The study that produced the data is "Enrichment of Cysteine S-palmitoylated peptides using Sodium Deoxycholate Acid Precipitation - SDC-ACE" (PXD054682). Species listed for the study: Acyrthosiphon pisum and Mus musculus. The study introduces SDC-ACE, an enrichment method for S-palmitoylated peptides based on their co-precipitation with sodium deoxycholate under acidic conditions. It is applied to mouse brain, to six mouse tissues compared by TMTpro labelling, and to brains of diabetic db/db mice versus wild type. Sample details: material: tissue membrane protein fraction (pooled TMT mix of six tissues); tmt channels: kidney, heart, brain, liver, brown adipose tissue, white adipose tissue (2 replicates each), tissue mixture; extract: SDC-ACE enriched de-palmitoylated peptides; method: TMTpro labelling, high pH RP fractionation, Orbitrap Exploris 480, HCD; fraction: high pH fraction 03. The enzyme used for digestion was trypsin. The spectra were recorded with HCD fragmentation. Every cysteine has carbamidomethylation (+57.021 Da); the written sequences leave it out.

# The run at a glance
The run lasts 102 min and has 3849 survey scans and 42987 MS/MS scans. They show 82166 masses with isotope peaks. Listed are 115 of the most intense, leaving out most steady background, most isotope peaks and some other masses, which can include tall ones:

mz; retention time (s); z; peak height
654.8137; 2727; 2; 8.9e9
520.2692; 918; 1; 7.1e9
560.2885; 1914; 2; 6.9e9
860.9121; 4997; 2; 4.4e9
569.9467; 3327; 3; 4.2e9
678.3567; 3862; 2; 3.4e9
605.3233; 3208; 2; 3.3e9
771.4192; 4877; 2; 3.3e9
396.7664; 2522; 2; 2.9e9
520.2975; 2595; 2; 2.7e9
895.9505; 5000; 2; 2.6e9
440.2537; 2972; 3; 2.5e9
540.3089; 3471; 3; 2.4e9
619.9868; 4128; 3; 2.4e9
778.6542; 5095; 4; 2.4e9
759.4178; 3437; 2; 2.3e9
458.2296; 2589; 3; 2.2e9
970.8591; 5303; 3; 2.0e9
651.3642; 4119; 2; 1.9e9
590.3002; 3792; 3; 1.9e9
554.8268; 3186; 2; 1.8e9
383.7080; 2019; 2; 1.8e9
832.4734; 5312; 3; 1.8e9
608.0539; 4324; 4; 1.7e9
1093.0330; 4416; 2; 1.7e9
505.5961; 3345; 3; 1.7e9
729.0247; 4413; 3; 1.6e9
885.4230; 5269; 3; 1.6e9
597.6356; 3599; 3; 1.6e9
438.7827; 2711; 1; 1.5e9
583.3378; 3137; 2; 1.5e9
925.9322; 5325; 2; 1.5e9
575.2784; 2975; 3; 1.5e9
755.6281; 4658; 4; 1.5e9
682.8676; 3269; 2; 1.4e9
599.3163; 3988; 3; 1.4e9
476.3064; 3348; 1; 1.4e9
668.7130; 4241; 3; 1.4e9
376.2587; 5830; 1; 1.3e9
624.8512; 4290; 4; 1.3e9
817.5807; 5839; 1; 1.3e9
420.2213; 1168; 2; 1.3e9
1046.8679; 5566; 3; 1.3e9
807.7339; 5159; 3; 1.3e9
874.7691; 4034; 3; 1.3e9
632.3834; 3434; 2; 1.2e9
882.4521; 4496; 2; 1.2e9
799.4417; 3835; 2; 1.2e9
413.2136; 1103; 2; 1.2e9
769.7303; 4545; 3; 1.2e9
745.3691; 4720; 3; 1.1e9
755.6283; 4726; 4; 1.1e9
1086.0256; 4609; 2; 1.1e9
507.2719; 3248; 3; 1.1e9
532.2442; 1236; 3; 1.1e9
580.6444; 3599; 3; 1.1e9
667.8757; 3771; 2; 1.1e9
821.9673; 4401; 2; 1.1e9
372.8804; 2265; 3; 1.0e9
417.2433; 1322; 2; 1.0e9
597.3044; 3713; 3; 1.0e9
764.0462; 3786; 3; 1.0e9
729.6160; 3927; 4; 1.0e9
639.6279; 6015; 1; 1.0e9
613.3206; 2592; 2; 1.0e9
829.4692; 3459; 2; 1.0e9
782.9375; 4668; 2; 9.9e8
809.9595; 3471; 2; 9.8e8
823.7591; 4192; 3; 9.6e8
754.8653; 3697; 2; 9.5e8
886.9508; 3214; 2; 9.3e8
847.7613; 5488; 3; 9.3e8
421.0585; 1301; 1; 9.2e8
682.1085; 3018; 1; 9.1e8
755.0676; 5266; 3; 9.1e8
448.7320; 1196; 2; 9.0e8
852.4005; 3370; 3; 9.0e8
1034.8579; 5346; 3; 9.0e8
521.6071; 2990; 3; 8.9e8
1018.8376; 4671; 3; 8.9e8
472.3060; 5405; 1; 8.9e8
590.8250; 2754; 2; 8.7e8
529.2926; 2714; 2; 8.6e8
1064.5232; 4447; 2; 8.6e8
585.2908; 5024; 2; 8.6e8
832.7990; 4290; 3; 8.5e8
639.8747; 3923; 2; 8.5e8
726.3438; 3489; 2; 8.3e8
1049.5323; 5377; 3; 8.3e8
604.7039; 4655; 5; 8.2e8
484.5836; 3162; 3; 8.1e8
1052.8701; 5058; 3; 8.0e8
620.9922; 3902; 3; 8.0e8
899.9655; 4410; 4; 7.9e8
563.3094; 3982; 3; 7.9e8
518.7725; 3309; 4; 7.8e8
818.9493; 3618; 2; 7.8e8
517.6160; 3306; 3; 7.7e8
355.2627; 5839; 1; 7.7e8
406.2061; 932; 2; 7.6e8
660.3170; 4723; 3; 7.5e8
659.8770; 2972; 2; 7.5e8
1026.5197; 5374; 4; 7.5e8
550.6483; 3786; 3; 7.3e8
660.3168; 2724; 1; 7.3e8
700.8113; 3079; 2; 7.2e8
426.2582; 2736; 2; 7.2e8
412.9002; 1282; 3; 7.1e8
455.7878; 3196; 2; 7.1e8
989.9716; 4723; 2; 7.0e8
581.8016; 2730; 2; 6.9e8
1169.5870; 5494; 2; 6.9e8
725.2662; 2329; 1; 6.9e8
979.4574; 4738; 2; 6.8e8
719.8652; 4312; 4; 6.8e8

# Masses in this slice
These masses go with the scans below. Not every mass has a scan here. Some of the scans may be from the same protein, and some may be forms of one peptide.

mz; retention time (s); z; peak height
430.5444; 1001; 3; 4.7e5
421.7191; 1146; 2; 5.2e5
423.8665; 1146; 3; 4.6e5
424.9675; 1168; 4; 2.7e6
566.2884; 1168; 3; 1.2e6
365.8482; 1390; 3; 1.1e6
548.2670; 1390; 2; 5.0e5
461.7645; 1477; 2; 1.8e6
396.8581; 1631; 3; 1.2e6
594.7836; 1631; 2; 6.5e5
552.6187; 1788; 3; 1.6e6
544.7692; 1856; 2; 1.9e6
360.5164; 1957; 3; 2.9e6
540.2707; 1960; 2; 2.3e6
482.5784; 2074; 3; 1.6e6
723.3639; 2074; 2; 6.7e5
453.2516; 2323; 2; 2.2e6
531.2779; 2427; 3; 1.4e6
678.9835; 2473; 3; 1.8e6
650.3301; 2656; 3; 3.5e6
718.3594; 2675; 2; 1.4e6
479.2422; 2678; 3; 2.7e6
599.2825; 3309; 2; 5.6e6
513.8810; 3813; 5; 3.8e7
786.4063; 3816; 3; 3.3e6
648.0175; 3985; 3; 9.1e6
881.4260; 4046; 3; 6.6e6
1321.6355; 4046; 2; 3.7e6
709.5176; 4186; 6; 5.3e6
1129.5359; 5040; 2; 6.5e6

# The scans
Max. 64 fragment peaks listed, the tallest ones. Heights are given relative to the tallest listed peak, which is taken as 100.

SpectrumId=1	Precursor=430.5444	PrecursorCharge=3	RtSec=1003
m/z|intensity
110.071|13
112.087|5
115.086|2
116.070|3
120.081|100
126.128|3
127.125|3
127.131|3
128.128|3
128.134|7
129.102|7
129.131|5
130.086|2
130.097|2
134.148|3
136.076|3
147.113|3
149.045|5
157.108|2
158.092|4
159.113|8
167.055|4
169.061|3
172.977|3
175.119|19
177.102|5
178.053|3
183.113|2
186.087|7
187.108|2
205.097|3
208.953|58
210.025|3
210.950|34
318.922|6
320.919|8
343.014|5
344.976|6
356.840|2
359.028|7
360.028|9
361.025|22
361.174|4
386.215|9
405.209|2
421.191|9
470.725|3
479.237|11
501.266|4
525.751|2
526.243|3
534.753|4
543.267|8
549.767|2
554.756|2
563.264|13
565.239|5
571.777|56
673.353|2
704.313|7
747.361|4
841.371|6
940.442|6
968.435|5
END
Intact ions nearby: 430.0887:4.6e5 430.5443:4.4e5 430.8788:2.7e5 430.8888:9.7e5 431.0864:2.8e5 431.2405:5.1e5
Putative peptide: FGQVHRCTER
Confidence: confident
Protein: Myosin light chain kinase 3 (Mylk3, Q3UIZ8)
Annotation: 110.07: imm. H; 112.09: imm. R-17; 120.08: imm. F; 157.11: y1-18; 158.09: y1-17; 175.12: y1; 177.10: a2; 186.09: internal GQ; 205.10: b2; 361.17: y5(2+); 405.21: y3; 421.19: y6-17(2+); 470.73: y7-17(2+); 479.24: y7(2+); 534.75: y8-17(2+); 543.27: y8(2+); 563.26: y9-17(2+); 565.24: y4; 571.78: y9(2+); 704.31: y5-17; 841.37: y6-17; 940.44: y7-17

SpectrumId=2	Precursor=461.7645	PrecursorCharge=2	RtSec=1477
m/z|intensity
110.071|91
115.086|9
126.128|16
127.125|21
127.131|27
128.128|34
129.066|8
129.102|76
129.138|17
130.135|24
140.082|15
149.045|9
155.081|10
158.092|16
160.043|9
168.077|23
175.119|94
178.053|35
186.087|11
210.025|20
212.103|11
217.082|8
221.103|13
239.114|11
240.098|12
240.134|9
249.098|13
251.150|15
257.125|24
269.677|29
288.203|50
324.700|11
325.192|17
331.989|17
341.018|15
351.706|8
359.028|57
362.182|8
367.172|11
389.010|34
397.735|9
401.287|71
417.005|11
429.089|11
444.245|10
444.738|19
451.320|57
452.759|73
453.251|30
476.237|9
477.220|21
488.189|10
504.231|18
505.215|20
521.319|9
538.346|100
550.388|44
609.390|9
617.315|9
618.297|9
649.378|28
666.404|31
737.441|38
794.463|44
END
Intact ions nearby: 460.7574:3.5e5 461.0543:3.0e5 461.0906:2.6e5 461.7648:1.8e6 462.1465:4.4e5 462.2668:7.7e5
Putative peptide: QGAQHLLR
Confidence: confident
Protein: Solute carrier family 12 member 9 (Slc12a9, Q99MR3)
Annotation: 110.07: imm. H; 129.07: internal GA; 158.09: a2; 168.08: b2-18; 175.12: y1; 186.09: b2; 239.11: b3-18; 240.10: b3-17; 251.15: internal HL; 257.13: b3; 269.68: y4(2+); 288.20: y2; 325.19: y5-17(2+); 367.17: b4-18; 397.74: y7(2+); 401.29: y3; 452.76: precursor-18(2+); 453.25: precursor-17(2+); 504.23: b5-18; 505.22: b5-17; 521.32: y4-17; 538.35: y4; 617.32: b6-18; 618.30: b6-17; 649.38: y5-17; 666.40: y5; 737.44: y6; 794.46: y7

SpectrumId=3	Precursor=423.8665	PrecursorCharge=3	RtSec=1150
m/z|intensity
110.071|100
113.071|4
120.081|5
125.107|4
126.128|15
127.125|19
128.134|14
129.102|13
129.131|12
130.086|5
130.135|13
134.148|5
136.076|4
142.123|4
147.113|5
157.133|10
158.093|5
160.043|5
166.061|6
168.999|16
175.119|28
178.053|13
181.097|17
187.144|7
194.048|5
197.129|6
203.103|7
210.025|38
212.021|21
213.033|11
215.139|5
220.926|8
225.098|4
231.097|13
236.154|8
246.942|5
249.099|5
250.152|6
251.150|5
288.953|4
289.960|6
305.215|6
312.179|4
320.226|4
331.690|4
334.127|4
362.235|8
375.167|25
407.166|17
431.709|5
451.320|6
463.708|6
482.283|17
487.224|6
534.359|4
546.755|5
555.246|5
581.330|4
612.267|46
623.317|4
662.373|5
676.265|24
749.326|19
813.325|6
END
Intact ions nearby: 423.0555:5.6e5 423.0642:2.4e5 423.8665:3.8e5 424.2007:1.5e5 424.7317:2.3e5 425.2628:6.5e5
Putative peptide: LTELHGCM(ox)HR
Confidence: confident
Protein: NAD-dependent protein lipoamidase sirtuin-4, mitochondrial (Sirt4, Q8R216)
Annotation: 110.07: imm. H; 158.09: y1-17; 175.12: y1; 187.14: a2; 197.13: b2-18; 215.14: b2; 312.18: y2; 375.17: y6-64(2+); 407.17: y6(2+); 431.71: y7-64(2+); 463.71: y7(2+); 555.25: y4-64; 612.27: y5-64; 676.27: y5; 749.33: y6-64; 813.33: y6

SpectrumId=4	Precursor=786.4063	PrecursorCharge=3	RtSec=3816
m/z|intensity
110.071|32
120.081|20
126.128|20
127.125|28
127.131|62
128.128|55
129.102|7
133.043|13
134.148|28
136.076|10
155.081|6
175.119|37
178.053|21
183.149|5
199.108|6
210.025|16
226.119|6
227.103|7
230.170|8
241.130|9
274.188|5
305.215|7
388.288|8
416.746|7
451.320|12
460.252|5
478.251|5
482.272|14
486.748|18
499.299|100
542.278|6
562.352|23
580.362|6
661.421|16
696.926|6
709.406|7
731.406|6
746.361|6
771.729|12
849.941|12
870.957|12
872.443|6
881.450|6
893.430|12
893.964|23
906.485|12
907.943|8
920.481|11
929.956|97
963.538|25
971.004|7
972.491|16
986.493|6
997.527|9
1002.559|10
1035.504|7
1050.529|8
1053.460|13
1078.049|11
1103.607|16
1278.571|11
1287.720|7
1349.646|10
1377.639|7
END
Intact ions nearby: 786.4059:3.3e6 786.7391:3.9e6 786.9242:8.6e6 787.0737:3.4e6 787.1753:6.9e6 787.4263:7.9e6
Putative peptide: TRQCLSFCPAGVPIRDPNIR
Confidence: confident
Protein: Lymphocyte antigen 6C1 (Ly6c1, P0CW02)
Annotation: 120.08: imm. F; 133.04: imm. C(cam); 175.12: y1; 226.12: internal PAG; 241.13: b2-17; 482.27: y4-17; 499.30: y4; 746.36: b6; 849.94: y15(2+); 872.44: b15(2+); 893.43: b7; 906.49: y16(2+); 929.96: b16(2+); 963.54: y8-17; 986.49: y17(2+); 1035.50: b18(2+); 1050.53: y18(2+); 1053.46: b8; 1278.57: b11; 1287.72: y12-17; 1349.65: a12; 1377.64: b12

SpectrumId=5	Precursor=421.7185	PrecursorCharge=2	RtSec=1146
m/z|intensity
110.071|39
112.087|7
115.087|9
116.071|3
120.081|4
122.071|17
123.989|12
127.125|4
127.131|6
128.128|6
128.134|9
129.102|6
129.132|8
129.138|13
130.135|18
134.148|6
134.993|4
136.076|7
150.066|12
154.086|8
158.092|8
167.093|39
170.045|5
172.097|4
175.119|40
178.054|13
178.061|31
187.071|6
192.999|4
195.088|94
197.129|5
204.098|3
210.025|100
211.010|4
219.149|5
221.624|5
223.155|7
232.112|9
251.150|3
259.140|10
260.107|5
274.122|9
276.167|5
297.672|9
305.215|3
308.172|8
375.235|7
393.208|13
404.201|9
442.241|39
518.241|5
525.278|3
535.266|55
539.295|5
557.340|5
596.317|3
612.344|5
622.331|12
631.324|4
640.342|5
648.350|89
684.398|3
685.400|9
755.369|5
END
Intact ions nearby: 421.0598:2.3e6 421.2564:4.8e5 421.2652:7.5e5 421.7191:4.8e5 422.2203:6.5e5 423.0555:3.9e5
Putative peptide: GHLMQTR
Confidence: confident
Protein: Zinc finger CCCH domain-containing protein 14 (Zc3h14, Q8BJ05)
Annotation: 110.07: imm. H; 112.09: imm. R-17; 158.09: y1-17; 167.09: a2; 175.12: y1; 195.09: b2; 223.16: internal HL-28; 232.11: internal MQ-28; 251.15: internal HL; 259.14: y2-17; 260.11: internal MQ; 276.17: y2; 308.17: b3; 393.21: y6(2+); 518.24: y4-17; 535.27: y4; 631.32: y5-17; 648.35: y5

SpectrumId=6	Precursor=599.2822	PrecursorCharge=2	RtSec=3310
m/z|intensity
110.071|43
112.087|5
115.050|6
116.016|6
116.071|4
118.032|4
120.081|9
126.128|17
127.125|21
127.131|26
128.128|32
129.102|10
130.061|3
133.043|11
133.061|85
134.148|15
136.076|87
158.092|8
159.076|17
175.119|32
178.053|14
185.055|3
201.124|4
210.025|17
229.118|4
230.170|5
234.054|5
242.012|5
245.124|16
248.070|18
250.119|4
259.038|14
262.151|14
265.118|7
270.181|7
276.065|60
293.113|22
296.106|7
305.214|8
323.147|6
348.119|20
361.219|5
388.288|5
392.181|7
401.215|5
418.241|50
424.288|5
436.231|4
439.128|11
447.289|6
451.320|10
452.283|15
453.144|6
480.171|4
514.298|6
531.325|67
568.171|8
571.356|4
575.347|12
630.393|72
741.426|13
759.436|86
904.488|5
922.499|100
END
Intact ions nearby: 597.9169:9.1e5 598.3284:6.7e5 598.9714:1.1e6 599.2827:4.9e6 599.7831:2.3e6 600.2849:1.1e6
Putative peptide: DCYEVLGVSR
Confidence: confident
Protein: DnaJ homolog subfamily C member 25 (Dnajc25, A2ALW5)
Annotation: 112.09: imm. R-17; 133.04: imm. C(cam); 136.08: imm. Y; 158.09: y1-17; 175.12: y1; 201.12: internal EV-28; 229.12: internal EV; 245.12: y2-17; 248.07: a2; 262.15: y2; 265.12: internal YE-28; 270.18: internal VLG; 276.07: b2; 293.11: internal YE; 361.22: y3; 392.18: internal YEV; 401.22: y4-17; 418.24: y4; 439.13: b3; 453.14: internal CYE; 514.30: y5-17; 531.33: y5; 568.17: b4; 630.39: y6; 741.43: y7-18; 759.44: y7; 904.49: y8-18; 922.50: y8

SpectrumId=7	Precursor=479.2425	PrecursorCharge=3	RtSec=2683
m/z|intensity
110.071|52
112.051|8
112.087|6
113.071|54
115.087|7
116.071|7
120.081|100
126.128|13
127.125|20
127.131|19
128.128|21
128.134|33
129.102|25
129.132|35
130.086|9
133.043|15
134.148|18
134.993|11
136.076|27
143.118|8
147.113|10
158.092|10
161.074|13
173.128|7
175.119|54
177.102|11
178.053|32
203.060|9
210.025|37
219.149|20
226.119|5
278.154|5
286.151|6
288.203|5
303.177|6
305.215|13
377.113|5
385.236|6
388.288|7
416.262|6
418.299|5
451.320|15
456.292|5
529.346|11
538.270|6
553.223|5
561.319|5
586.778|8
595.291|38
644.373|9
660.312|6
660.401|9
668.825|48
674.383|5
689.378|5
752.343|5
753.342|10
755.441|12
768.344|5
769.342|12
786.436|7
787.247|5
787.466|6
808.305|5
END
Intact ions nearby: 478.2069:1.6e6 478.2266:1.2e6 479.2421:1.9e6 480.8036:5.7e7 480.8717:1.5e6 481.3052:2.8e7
Putative peptide: VFNDCRDIIQR
Confidence: confident
Protein: Guanine nucleotide-binding protein G(s) subunit alpha isoforms short (Gnas, P63094) (or a close relative)
Annotation: 112.09: imm. R-17; 120.08: imm. F; 133.04: imm. C(cam); 158.09: y1-17; 175.12: y1; 219.15: a2; 286.15: y2-17; 303.18: y2; 416.26: y3; 529.35: y4; 538.27: y8(2+); 586.78: y9-17(2+); 595.29: y9(2+); 644.37: y5; 660.31: y10-17(2+); 668.83: y10(2+)

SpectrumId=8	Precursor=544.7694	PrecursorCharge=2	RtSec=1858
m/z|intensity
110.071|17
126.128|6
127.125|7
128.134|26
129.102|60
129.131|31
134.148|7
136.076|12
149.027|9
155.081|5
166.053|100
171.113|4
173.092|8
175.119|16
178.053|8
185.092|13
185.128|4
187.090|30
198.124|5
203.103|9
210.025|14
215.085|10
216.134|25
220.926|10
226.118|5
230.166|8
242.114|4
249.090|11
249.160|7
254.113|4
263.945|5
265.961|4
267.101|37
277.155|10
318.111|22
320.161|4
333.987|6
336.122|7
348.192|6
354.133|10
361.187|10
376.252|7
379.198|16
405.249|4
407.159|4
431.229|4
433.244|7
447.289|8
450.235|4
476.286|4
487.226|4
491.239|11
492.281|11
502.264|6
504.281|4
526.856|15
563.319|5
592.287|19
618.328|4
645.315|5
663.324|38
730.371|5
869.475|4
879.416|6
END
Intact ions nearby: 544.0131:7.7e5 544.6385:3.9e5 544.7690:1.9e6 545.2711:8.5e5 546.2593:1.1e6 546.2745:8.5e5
Putative peptide: SKYLATASTM(ox)
Confidence: confident
Protein: Isoform 4 of Myelin basic protein (Mbp, P04370-4) (or a close relative)
Annotation: 136.08: imm. Y; 166.05: y1; 198.12: b2-18; 203.10: y2-64; 216.13: b2; 249.09: y2-18; 267.10: y2; 336.12: y3-18; 348.19: internal YLA; 354.13: y3; 361.19: b3-18; 379.20: b3; 405.25: internal KYL; 407.16: y4-18; 476.29: internal KYLA; 492.28: b4; 563.32: b5

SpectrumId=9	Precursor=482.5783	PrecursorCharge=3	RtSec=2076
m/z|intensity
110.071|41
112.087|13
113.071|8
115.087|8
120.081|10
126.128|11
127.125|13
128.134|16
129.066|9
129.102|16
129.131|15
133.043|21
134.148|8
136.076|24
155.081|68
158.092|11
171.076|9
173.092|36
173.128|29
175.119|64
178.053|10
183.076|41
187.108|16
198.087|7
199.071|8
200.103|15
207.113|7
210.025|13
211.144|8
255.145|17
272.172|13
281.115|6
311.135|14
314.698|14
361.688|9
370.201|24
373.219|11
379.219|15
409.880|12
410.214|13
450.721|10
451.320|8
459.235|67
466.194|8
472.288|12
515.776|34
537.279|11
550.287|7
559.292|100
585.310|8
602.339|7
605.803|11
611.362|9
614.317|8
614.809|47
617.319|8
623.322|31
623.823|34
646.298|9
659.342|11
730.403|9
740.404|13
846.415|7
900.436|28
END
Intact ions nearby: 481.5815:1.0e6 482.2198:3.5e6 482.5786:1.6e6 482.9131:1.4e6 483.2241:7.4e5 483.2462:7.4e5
Putative peptide: EAQSICERVTPR
Confidence: confident
Protein: AP-2 complex subunit beta (Ap2b1, Q9DBG3) (or a close relative)
Annotation: 112.09: imm. R-17; 133.04: imm. C(cam); 158.09: y1-17; 173.09: a2; 175.12: y1; 183.08: b2-18; 200.10: internal AQ; 255.15: y2-17; 272.17: y2; 311.14: b3-18; 314.70: y5(2+); 373.22: y3; 379.22: y6(2+); 450.72: y7-17(2+); 459.24: y7(2+); 472.29: y4; 515.78: y8(2+); 550.29: y9-18(2+); 559.29: y9(2+); 611.36: y5-17; 614.32: y10-18(2+); 614.81: y10-17(2+); 623.32: y10(2+); 623.82: y10(2+)+i; 740.40: y6-17; 900.44: y7-17

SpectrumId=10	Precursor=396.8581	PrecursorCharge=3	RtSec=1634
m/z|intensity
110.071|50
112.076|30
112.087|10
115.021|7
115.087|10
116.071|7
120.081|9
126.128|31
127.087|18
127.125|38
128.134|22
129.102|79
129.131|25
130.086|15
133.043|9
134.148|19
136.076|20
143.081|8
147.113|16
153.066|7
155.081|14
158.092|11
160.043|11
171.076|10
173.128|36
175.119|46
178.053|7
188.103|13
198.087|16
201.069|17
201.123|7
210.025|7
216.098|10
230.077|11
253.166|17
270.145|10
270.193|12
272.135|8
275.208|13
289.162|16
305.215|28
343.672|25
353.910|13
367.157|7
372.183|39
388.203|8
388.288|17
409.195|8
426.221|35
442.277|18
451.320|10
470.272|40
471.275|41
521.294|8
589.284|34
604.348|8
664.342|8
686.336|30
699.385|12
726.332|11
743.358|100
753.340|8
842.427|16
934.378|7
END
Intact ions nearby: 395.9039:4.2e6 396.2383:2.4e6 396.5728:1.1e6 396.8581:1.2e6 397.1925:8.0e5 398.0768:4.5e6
Putative peptide: MNTVGPYHNR
Confidence: confident
Protein: Transmembrane 9 superfamily member 3 (Tm9sf3, Q9ET30)
Annotation: 110.07: imm. H; 112.09: imm. R-17; 136.08: imm. Y; 158.09: y1-17; 175.12: y1; 272.14: y2-17; 289.16: y2; 343.67: y5(2+); 372.18: y6(2+); 409.20: y3-17; 426.22: y3; 589.28: y4; 686.34: y5; 726.33: y6-17; 743.36: y6; 842.43: y7

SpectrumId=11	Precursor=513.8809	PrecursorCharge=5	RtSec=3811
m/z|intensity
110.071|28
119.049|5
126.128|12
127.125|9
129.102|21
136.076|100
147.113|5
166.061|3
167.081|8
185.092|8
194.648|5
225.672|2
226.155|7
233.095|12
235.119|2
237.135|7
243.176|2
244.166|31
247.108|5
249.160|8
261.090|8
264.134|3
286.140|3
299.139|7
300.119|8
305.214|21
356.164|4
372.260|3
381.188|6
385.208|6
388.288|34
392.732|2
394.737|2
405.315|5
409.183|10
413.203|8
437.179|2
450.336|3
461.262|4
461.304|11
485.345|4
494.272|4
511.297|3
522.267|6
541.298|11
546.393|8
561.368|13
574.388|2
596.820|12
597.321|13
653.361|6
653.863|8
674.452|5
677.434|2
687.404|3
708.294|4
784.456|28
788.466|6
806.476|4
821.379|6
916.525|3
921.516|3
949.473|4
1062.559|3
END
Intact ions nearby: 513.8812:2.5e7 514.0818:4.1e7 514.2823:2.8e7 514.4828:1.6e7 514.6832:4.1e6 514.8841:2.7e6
Putative peptide: no peptide assigned

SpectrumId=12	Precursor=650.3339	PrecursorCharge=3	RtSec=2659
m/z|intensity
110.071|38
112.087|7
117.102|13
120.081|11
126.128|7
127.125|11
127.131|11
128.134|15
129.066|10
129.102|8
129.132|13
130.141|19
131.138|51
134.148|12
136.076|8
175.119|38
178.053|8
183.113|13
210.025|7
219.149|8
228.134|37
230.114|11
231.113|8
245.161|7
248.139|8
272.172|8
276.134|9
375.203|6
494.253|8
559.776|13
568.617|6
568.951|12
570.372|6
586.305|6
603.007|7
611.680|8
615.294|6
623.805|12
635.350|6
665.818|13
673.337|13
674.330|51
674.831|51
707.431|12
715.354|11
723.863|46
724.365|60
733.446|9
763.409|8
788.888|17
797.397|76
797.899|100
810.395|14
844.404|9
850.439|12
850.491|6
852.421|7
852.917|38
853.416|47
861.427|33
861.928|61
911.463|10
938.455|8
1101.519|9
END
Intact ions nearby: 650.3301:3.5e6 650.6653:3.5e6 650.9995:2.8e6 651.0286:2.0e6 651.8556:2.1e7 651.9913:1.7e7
Putative peptide: GAVQFVTQYQHSSGQRR
Confidence: fairly confident
Protein: Protein transport protein Sec23A (Sec23a, Q01405)
Annotation: 110.07: imm. H; 112.09: imm. R-17; 120.08: imm. F; 129.07: b2; 136.08: imm. Y; 175.12: y1; 228.13: b3; 230.11: internal TQ; 248.14: internal QF-28; 276.13: internal QF; 375.20: internal VQF; 559.78: y9(2+); 586.31: y5-17; 615.29: y10-17(2+); 623.81: y10(2+); 665.82: y11-17(2+); 673.34: y6-17; 674.33: y11(2+); 674.83: y11(2+)+i; 715.35: y12-17(2+); 723.86: y12(2+); 724.37: y12(2+)+i; 788.89: y13-17(2+); 797.40: y13(2+); 797.90: y13(2+)+i; 810.40: y7-17; 852.42: y14-18(2+); 852.92: y14-17(2+); 853.42: y14-17(2+)+i; 861.43: y14(2+); 861.93: y14(2+)+i; 938.46: y8-17; 1101.52: y9-17

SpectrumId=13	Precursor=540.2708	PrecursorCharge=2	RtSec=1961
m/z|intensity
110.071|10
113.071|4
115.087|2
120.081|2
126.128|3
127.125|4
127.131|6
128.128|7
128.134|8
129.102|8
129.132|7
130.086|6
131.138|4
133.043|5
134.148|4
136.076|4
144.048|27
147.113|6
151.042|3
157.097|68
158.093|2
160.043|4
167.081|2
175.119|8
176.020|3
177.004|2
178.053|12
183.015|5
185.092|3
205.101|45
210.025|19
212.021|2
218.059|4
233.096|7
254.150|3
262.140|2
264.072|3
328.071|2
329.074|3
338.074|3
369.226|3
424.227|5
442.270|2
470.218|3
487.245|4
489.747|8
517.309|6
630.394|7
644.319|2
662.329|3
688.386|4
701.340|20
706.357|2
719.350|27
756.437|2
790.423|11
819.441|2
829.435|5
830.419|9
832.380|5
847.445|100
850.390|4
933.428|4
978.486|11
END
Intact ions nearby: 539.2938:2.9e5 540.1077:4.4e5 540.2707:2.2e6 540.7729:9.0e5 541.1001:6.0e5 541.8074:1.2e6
Putative peptide: TMGCIRVDK
Confidence: confident
Protein: AP-2 complex subunit beta (Ap2b1, Q9DBG3) (or a close relative)
Annotation: 129.10: y1-18; 130.09: y1-17; 133.04: imm. C(cam); 147.11: y1; 205.10: a2; 218.06: internal GC; 233.10: b2; 262.14: y2; 424.23: y7(2+); 487.25: internal GCIR; 489.75: y8(2+); 517.31: y4; 630.39: y5; 790.42: y6; 829.44: y7-18; 830.42: y7-17; 847.45: y7; 933.43: b8; 978.49: y8

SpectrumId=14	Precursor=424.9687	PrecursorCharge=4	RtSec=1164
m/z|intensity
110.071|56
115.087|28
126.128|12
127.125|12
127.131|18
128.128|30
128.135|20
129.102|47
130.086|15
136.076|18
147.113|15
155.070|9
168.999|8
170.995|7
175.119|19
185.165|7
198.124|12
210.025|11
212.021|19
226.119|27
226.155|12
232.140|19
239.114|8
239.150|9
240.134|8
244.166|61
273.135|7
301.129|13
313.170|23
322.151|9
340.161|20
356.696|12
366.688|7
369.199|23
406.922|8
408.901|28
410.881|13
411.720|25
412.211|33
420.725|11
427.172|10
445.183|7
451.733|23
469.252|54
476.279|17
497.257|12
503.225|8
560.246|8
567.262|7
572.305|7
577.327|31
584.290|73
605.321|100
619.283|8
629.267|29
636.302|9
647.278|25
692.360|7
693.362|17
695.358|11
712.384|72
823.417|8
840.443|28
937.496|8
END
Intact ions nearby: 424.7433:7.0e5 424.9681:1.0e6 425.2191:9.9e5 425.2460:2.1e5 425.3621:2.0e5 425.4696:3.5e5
Putative peptide: TTHYGSLPQKSQHGR
Confidence: confident
Protein: Isoform 4 of Myelin basic protein (Mbp, P04370-4) (or a close relative)
Annotation: 110.07: imm. H; 136.08: imm. Y; 175.12: y1; 198.12: internal PQ-28; 226.12: internal PQ; 232.14: y2; 239.11: internal TH; 273.14: internal HY-28; 301.13: internal HY; 313.17: y8(3+); 322.15: b3-18; 340.16: b3; 356.70: y6(2+); 369.20: y3; 411.72: y7-18(2+); 412.21: y7-17(2+); 420.73: y7(2+); 445.18: internal HYGS; 469.25: y8(2+); 497.26: y4; 503.23: b4; 560.25: b5; 567.26: y5-17; 584.29: y5; 619.28: a6; 629.27: b6-18; 647.28: b6; 695.36: y6-17; 712.38: y6; 823.42: y7-17; 840.44: y7; 937.50: y8

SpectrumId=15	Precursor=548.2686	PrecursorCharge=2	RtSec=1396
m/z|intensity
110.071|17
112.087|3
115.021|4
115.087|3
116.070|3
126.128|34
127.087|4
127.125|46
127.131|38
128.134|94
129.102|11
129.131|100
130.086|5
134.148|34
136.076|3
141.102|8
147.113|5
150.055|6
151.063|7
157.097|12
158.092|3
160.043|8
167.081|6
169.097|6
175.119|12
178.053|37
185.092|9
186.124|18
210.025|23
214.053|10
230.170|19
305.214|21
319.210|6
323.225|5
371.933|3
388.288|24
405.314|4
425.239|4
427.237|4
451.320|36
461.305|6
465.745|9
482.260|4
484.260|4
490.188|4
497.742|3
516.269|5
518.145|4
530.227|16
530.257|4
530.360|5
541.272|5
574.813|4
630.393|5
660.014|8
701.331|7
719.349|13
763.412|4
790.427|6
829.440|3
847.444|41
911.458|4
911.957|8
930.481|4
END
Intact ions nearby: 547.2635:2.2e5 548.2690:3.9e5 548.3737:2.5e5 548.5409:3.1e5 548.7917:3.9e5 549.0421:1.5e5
Relative to scan 13, the neutral mass is about 16.00 Da heavier. Shared peaks include scan 13's y1, y5, y6 and y7. Shifted by that mass, divided by the ion's charge: scan 13's y8(2+) to 497.74.
Putative peptide: TM(ox)GCIRVDK
Confidence: fairly confident
Protein: AP-2 complex subunit beta (Ap2b1, Q9DBG3) (or a close relative)
Annotation: 112.09: imm. R-17; 129.10: y1-18; 130.09: y1-17; 147.11: y1; 185.09: b2-64; 465.75: y8-64(2+); 497.74: y8(2+); 516.27: precursor-64(2+); 630.39: y5; 790.43: y6; 829.44: y7-18; 847.44: y7; 930.48: y8-64

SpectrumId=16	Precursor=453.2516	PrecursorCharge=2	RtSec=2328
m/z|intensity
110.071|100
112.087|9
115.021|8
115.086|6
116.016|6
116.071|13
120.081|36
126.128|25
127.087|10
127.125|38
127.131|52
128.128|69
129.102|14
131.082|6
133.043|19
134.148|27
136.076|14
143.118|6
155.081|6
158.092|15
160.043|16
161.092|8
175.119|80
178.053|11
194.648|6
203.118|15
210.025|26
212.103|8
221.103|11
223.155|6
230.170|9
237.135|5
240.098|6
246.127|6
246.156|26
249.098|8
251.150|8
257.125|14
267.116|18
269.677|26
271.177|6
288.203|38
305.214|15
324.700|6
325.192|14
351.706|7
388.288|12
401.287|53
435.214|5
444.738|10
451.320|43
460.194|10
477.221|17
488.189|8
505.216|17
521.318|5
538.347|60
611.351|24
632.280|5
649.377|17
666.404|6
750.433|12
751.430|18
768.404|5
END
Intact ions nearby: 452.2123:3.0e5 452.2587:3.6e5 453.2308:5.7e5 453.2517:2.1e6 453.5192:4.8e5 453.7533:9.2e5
Against scan 2, the neutral mass is about 17.03 Da lighter. The peaks in common include scan 2's y1, y2, y3, y4, y4(2+) and y5. Moved by the same mass: that scan's b3 to 240.10.
Putative peptide: (pyro)-QGAQHLLR
Confidence: confident
Protein: Solute carrier family 12 member 9 (Slc12a9, Q99MR3)
Annotation: 110.07: imm. H; 112.09: imm. R-17; 158.09: y1-17; 175.12: y1; 212.10: a3; 240.10: b3; 257.13: internal GAQ; 269.68: y4(2+); 271.18: y2-17; 288.20: y2; 325.19: y5-17(2+); 401.29: y3; 444.74: precursor-17(2+); 477.22: a5; 488.19: b5-17; 505.22: b5; 521.32: y4-17; 538.35: y4; 649.38: y5-17; 666.40: y5

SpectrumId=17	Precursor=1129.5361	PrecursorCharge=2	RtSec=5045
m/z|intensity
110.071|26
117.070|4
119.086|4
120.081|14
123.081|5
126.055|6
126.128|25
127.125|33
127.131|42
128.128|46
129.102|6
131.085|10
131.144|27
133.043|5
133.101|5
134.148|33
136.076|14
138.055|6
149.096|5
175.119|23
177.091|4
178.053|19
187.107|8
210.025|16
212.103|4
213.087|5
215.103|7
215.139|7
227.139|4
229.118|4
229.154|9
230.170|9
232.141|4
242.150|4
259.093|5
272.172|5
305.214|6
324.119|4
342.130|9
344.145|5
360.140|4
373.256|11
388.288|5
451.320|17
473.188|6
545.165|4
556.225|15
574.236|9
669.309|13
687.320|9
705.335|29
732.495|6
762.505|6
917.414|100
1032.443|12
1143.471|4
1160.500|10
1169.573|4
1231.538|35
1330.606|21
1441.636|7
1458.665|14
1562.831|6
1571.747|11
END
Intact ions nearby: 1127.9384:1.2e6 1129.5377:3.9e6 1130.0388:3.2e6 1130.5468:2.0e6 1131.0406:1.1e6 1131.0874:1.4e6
Putative peptide: DVEETLLQVAQDPDCGDVVR
Confidence: confident
Protein: Phosphatidate cytidylyltransferase, mitochondrial (Tamm41, Q3TUH1)
Annotation: 133.04: imm. C(cam); 175.12: y1; 187.11: a2; 213.09: internal DP; 215.10: b2; 215.14: internal TL; 229.12: internal VE; 242.15: internal LQ; 259.09: internal EE; 342.13: internal EET-18; 344.15: b3; 360.14: internal EET; 373.26: y3; 473.19: b4; 545.17: internal PDCGD; 556.23: b5-18; 574.24: b5; 669.31: b6-18; 687.32: b6; 705.34: y6; 917.41: y8; 1032.44: y9; 1143.47: y10-17; 1160.50: y10; 1231.54: y11; 1330.61: y12; 1441.64: y13-17; 1458.67: y13; 1571.75: y14

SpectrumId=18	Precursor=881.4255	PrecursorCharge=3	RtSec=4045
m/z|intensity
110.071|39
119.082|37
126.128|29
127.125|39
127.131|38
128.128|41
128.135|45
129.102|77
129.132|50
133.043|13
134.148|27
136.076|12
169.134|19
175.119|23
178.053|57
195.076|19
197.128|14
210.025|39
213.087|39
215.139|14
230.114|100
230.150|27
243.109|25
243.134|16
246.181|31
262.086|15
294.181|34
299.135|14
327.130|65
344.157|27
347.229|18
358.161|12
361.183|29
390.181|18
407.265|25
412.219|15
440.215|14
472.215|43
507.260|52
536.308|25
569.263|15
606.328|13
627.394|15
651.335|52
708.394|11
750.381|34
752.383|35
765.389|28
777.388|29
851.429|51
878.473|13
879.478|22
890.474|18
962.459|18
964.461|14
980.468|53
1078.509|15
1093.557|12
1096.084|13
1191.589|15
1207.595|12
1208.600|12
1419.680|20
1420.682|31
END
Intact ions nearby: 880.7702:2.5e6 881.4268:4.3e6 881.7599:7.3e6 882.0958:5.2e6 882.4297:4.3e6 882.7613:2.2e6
Putative peptide: TQNQPPVLEDTPDNIETGSVCTKV
Confidence: confident
Protein: Solute carrier family 23 member 1 (Slc23a1, Q9Z2J0)
Annotation: 133.04: imm. C(cam); 213.09: b2-17; 230.11: b2; 246.18: y2; 294.18: internal PPV; 327.13: b3-17; 344.16: b3; 347.23: y3; 358.16: internal LED; 390.18: internal CTK; 407.27: internal PPVL; 440.22: internal PDNI; 472.22: b4; 507.26: y4; 536.31: internal PPVLE; 569.26: b5; 606.33: y5; 651.34: internal PPVLED; 750.38: y7; 765.39: b7; 851.43: y8; 878.47: b8; 962.46: y9-18; 980.47: y9; 1093.56: y10; 1207.60: y11; 1208.60: y11+i; 1419.68: y13; 1420.68: y13+i

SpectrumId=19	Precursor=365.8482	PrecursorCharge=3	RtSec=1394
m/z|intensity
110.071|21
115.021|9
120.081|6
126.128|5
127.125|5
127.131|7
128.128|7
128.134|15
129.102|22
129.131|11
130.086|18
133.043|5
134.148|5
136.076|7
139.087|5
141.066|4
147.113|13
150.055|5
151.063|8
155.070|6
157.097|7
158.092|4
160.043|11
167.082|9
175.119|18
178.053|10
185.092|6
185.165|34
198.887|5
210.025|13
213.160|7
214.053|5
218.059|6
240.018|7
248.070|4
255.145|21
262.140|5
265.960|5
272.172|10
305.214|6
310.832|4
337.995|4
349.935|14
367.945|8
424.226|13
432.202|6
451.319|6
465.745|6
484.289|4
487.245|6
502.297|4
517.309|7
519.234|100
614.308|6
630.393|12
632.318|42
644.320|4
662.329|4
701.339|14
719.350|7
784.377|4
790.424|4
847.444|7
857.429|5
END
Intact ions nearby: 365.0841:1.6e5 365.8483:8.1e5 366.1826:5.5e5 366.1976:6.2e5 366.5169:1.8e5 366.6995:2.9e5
The same neutral mass as scan 15, in a different charge state and at about the same time. The peaks in common include that scan's y1, y5, y6 and y7.
Putative peptide: TM(ox)GCIRVDK
Confidence: fairly confident
Protein: AP-2 complex subunit beta (Ap2b1, Q9DBG3) (or a close relative)
Annotation: 129.10: y1-18; 130.09: y1-17; 133.04: imm. C(cam); 147.11: y1; 185.09: b2-64; 262.14: y2; 424.23: y7(2+); 517.31: y4; 630.39: y5; 790.42: y6; 847.44: y7

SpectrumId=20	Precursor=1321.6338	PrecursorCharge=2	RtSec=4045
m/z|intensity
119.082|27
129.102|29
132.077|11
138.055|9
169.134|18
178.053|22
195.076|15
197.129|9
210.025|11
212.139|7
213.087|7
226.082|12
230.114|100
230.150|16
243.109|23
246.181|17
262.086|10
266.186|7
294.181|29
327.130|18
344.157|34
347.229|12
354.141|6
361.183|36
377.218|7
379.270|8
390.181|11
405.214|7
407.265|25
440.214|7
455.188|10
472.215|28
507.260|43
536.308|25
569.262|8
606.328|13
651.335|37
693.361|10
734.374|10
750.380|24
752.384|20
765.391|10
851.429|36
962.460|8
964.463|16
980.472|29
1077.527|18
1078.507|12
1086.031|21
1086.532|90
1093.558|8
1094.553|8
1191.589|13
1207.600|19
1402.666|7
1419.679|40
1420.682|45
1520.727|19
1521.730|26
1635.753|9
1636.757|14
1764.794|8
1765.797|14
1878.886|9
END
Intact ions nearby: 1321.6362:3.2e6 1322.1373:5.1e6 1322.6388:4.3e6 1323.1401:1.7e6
Same neutral mass as scan 18, at another charge and at about the same time. The peaks in common include scan 18's y4, y5, y7, y8, y9, y10, y11 and y13.
Putative peptide: TQNQPPVLEDTPDNIETGSVCTKV
Confidence: confident
Protein: Solute carrier family 23 member 1 (Slc23a1, Q9Z2J0)
Annotation: 169.13: internal PV-28; 197.13: internal PV; 212.14: internal TK-18; 213.09: b2-17; 230.11: b2; 230.15: internal TK; 243.11: internal QN; 246.18: y2; 262.09: internal CT; 294.18: internal PPV; 327.13: b3-17; 344.16: b3; 347.23: y3; 390.18: internal CTK; 407.27: internal PPVL; 440.21: internal PDNI; 455.19: b4-17; 472.22: b4; 507.26: y4; 536.31: internal PPVLE; 569.26: b5; 606.33: y5; 651.34: internal PPVLED; 693.36: y6; 750.38: y7; 765.39: b7; 851.43: y8; 962.46: y9-18; 980.47: y9; 1077.53: y20-17(2+); 1086.03: y20(2+); 1093.56: y10; 1094.55: y10+i; 1207.60: y11; 1419.68: y13; 1420.68: y13+i; 1520.73: y14; 1521.73: y14+i; 1635.75: y15; 1636.76: y15+i; 1764.79: y16; 1765.80: y16+i

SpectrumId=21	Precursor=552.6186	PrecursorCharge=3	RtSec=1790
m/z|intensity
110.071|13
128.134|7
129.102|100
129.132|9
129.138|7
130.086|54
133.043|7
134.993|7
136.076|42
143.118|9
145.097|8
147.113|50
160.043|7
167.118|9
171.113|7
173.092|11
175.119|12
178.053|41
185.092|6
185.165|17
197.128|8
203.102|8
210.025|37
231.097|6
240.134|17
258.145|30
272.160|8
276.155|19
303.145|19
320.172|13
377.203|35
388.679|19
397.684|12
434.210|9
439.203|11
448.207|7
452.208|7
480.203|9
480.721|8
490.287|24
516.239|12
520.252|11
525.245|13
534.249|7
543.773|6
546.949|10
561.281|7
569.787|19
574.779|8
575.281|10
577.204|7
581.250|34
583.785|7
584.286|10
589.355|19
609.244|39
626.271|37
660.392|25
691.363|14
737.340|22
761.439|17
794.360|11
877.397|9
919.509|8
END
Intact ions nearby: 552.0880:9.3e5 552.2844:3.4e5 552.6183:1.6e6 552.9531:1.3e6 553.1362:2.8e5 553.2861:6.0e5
Putative peptide: YRCEKGTTAVLTEK
Confidence: confident
Protein: Proteasome subunit beta type-7 (Psmb7, P70195)
Annotation: 129.10: y1-18; 130.09: y1-17; 133.04: imm. C(cam); 136.08: imm. Y; 143.12: internal AV-28; 145.10: internal TA-28; 147.11: y1; 171.11: internal AV; 173.09: internal TA; 185.09: internal TT-18; 203.10: internal TT; 231.10: internal TE; 258.15: y2-18; 272.16: internal TAV; 276.16: y2; 303.15: b2-17; 320.17: b2; 377.20: y3; 388.68: b6-18(2+); 397.68: b6(2+); 439.20: b7-18(2+); 448.21: b7(2+); 452.21: a3; 480.20: b3; 490.29: y4; 525.25: b9-18(2+); 534.25: b9(2+); 574.78: b10-18(2+); 575.28: b10-18(2+)+i; 581.25: a4; 583.79: b10(2+); 589.36: y5; 609.24: b4; 660.39: y6; 737.34: b5; 761.44: y7; 794.36: b6; 877.40: b7-18; 919.51: y9

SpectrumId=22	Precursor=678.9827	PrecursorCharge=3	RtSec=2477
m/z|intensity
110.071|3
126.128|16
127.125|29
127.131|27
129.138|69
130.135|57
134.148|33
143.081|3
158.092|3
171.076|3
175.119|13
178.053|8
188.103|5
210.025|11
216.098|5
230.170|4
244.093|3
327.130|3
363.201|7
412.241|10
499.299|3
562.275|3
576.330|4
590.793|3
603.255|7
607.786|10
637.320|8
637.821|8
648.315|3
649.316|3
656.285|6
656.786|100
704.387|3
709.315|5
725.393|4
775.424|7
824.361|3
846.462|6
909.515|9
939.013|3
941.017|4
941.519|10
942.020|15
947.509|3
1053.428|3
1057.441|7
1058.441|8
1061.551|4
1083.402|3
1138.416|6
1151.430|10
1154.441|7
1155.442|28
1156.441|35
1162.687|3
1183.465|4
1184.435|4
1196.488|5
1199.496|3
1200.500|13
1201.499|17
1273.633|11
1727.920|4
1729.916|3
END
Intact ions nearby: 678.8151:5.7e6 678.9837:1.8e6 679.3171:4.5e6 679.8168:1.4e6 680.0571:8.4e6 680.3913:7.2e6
Putative peptide: NTDQATMPDNTAAQKLCR
Confidence: fairly confident
Protein: Myosin-14 (Myh14, Q6URW6)
Annotation: 158.09: y1-17; 175.12: y1; 188.10: a2; 216.10: b2; 576.33: y4; 637.32: y11(2+); 637.82: y11(2+)+i; 704.39: y5; 775.42: y6; 846.46: y7; 947.51: y8; 1061.55: y9; 1273.63: y11

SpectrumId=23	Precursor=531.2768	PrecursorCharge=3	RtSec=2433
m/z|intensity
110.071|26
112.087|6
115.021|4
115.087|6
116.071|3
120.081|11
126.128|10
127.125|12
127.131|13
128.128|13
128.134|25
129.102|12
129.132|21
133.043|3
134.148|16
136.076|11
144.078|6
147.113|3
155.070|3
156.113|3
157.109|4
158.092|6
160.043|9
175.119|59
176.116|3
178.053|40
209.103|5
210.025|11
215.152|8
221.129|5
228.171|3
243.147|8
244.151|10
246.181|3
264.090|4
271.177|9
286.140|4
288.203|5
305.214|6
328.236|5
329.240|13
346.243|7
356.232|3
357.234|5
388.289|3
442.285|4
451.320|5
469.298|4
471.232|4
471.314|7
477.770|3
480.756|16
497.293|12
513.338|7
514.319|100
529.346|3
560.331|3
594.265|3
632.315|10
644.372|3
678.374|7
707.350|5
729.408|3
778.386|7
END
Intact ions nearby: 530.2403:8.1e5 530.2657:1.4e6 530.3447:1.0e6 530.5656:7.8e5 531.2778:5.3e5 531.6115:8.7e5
Relative to scan 7, the neutral mass is about 156.10 Da heavier. Recurring here: that scan's y1, y4 and y5.
Putative peptide: RVFNDCRDIIQR
Confidence: fairly confident
Protein: Guanine nucleotide-binding protein G(s) subunit alpha isoforms short (Gnas, P63094) (or a close relative)
Annotation: 112.09: imm. R-17; 120.08: b2-17(2+); 133.04: imm. C(cam); 157.11: y1-18; 158.09: y1-17; 175.12: y1; 480.76: y7(2+); 529.35: y4; 632.32: b5; 644.37: y5

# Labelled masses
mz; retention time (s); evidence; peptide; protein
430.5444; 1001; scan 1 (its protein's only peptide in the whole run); FGQVHRCTER; Mylk3 (rests on one peptide)
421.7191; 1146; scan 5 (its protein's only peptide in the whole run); GHLMQTR; Zc3h14 (rests on one peptide)
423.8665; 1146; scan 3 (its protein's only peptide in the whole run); LTELHGCM(ox)HR; Sirt4 (rests on one peptide)
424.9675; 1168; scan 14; TTHYGSLPQKSQHGR; Mbp (or a close relative)
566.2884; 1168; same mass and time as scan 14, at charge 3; TTHYGSLPQKSQHGR; Mbp (or a close relative)
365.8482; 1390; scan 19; TM(ox)GCIRVDK; Ap2b1 (or a close relative)
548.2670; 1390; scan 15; TM(ox)GCIRVDK; Ap2b1 (or a close relative)
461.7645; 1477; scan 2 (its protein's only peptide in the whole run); QGAQHLLR; Slc12a9 (rests on one peptide)
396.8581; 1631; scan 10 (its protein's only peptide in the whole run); MNTVGPYHNR; Tm9sf3 (rests on one peptide)
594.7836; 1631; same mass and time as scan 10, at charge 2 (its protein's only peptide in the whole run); MNTVGPYHNR; Tm9sf3 (rests on one peptide)
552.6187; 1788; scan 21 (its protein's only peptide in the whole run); YRCEKGTTAVLTEK; Psmb7 (rests on one peptide)
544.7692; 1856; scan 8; SKYLATASTM(ox); Mbp (or a close relative)
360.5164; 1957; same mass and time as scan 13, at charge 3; TMGCIRVDK; Ap2b1 (or a close relative)
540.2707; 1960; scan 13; TMGCIRVDK; Ap2b1 (or a close relative)
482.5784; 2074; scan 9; EAQSICERVTPR; Ap2b1 (or a close relative)
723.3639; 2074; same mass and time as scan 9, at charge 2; EAQSICERVTPR; Ap2b1 (or a close relative)
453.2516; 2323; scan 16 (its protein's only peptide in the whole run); (pyro)-QGAQHLLR; Slc12a9 (rests on one peptide)
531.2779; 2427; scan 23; RVFNDCRDIIQR; Gnas (or a close relative)
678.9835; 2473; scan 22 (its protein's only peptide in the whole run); NTDQATMPDNTAAQKLCR; Myh14 (rests on one peptide)
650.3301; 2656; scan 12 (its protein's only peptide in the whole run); GAVQFVTQYQHSSGQRR; Sec23a (rests on one peptide)
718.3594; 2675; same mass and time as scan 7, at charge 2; VFNDCRDIIQR; Gnas (or a close relative)
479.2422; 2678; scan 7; VFNDCRDIIQR; Gnas (or a close relative)
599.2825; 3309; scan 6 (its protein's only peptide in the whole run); DCYEVLGVSR; Dnajc25 (rests on one peptide)
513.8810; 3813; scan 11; unassigned; -
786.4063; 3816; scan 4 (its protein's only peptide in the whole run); TRQCLSFCPAGVPIRDPNIR; Ly6c1 (rests on one peptide)
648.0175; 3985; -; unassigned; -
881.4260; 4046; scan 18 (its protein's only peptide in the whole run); TQNQPPVLEDTPDNIETGSVCTKV; Slc23a1 (rests on one peptide)
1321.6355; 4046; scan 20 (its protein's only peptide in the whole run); TQNQPPVLEDTPDNIETGSVCTKV; Slc23a1 (rests on one peptide)
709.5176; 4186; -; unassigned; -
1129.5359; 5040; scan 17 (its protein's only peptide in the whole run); DVEETLLQVAQDPDCGDVVR; Tamm41 (rests on one peptide)

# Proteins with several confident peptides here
- Scans 7 and 23: 2 peptides of Guanine nucleotide-binding protein G(s) subunit alpha isoforms short (Gnas, P63094). These scans cover residues 374-385 of its 394 residues. Each could also come from a close relative.
- Scans 8 and 14: 2 peptides of Isoform 4 of Myelin basic protein (Mbp, P04370-4). These scans cover residues 11-20 and 89-103 of its 195 residues. Each could also come from a close relative.
- Scans 9, 13, 15 and 19: 2 peptides of AP-2 complex subunit beta (Ap2b1, Q9DBG3). These scans cover residues 109-117 and 236-247 of its 937 residues. Each could also come from a close relative.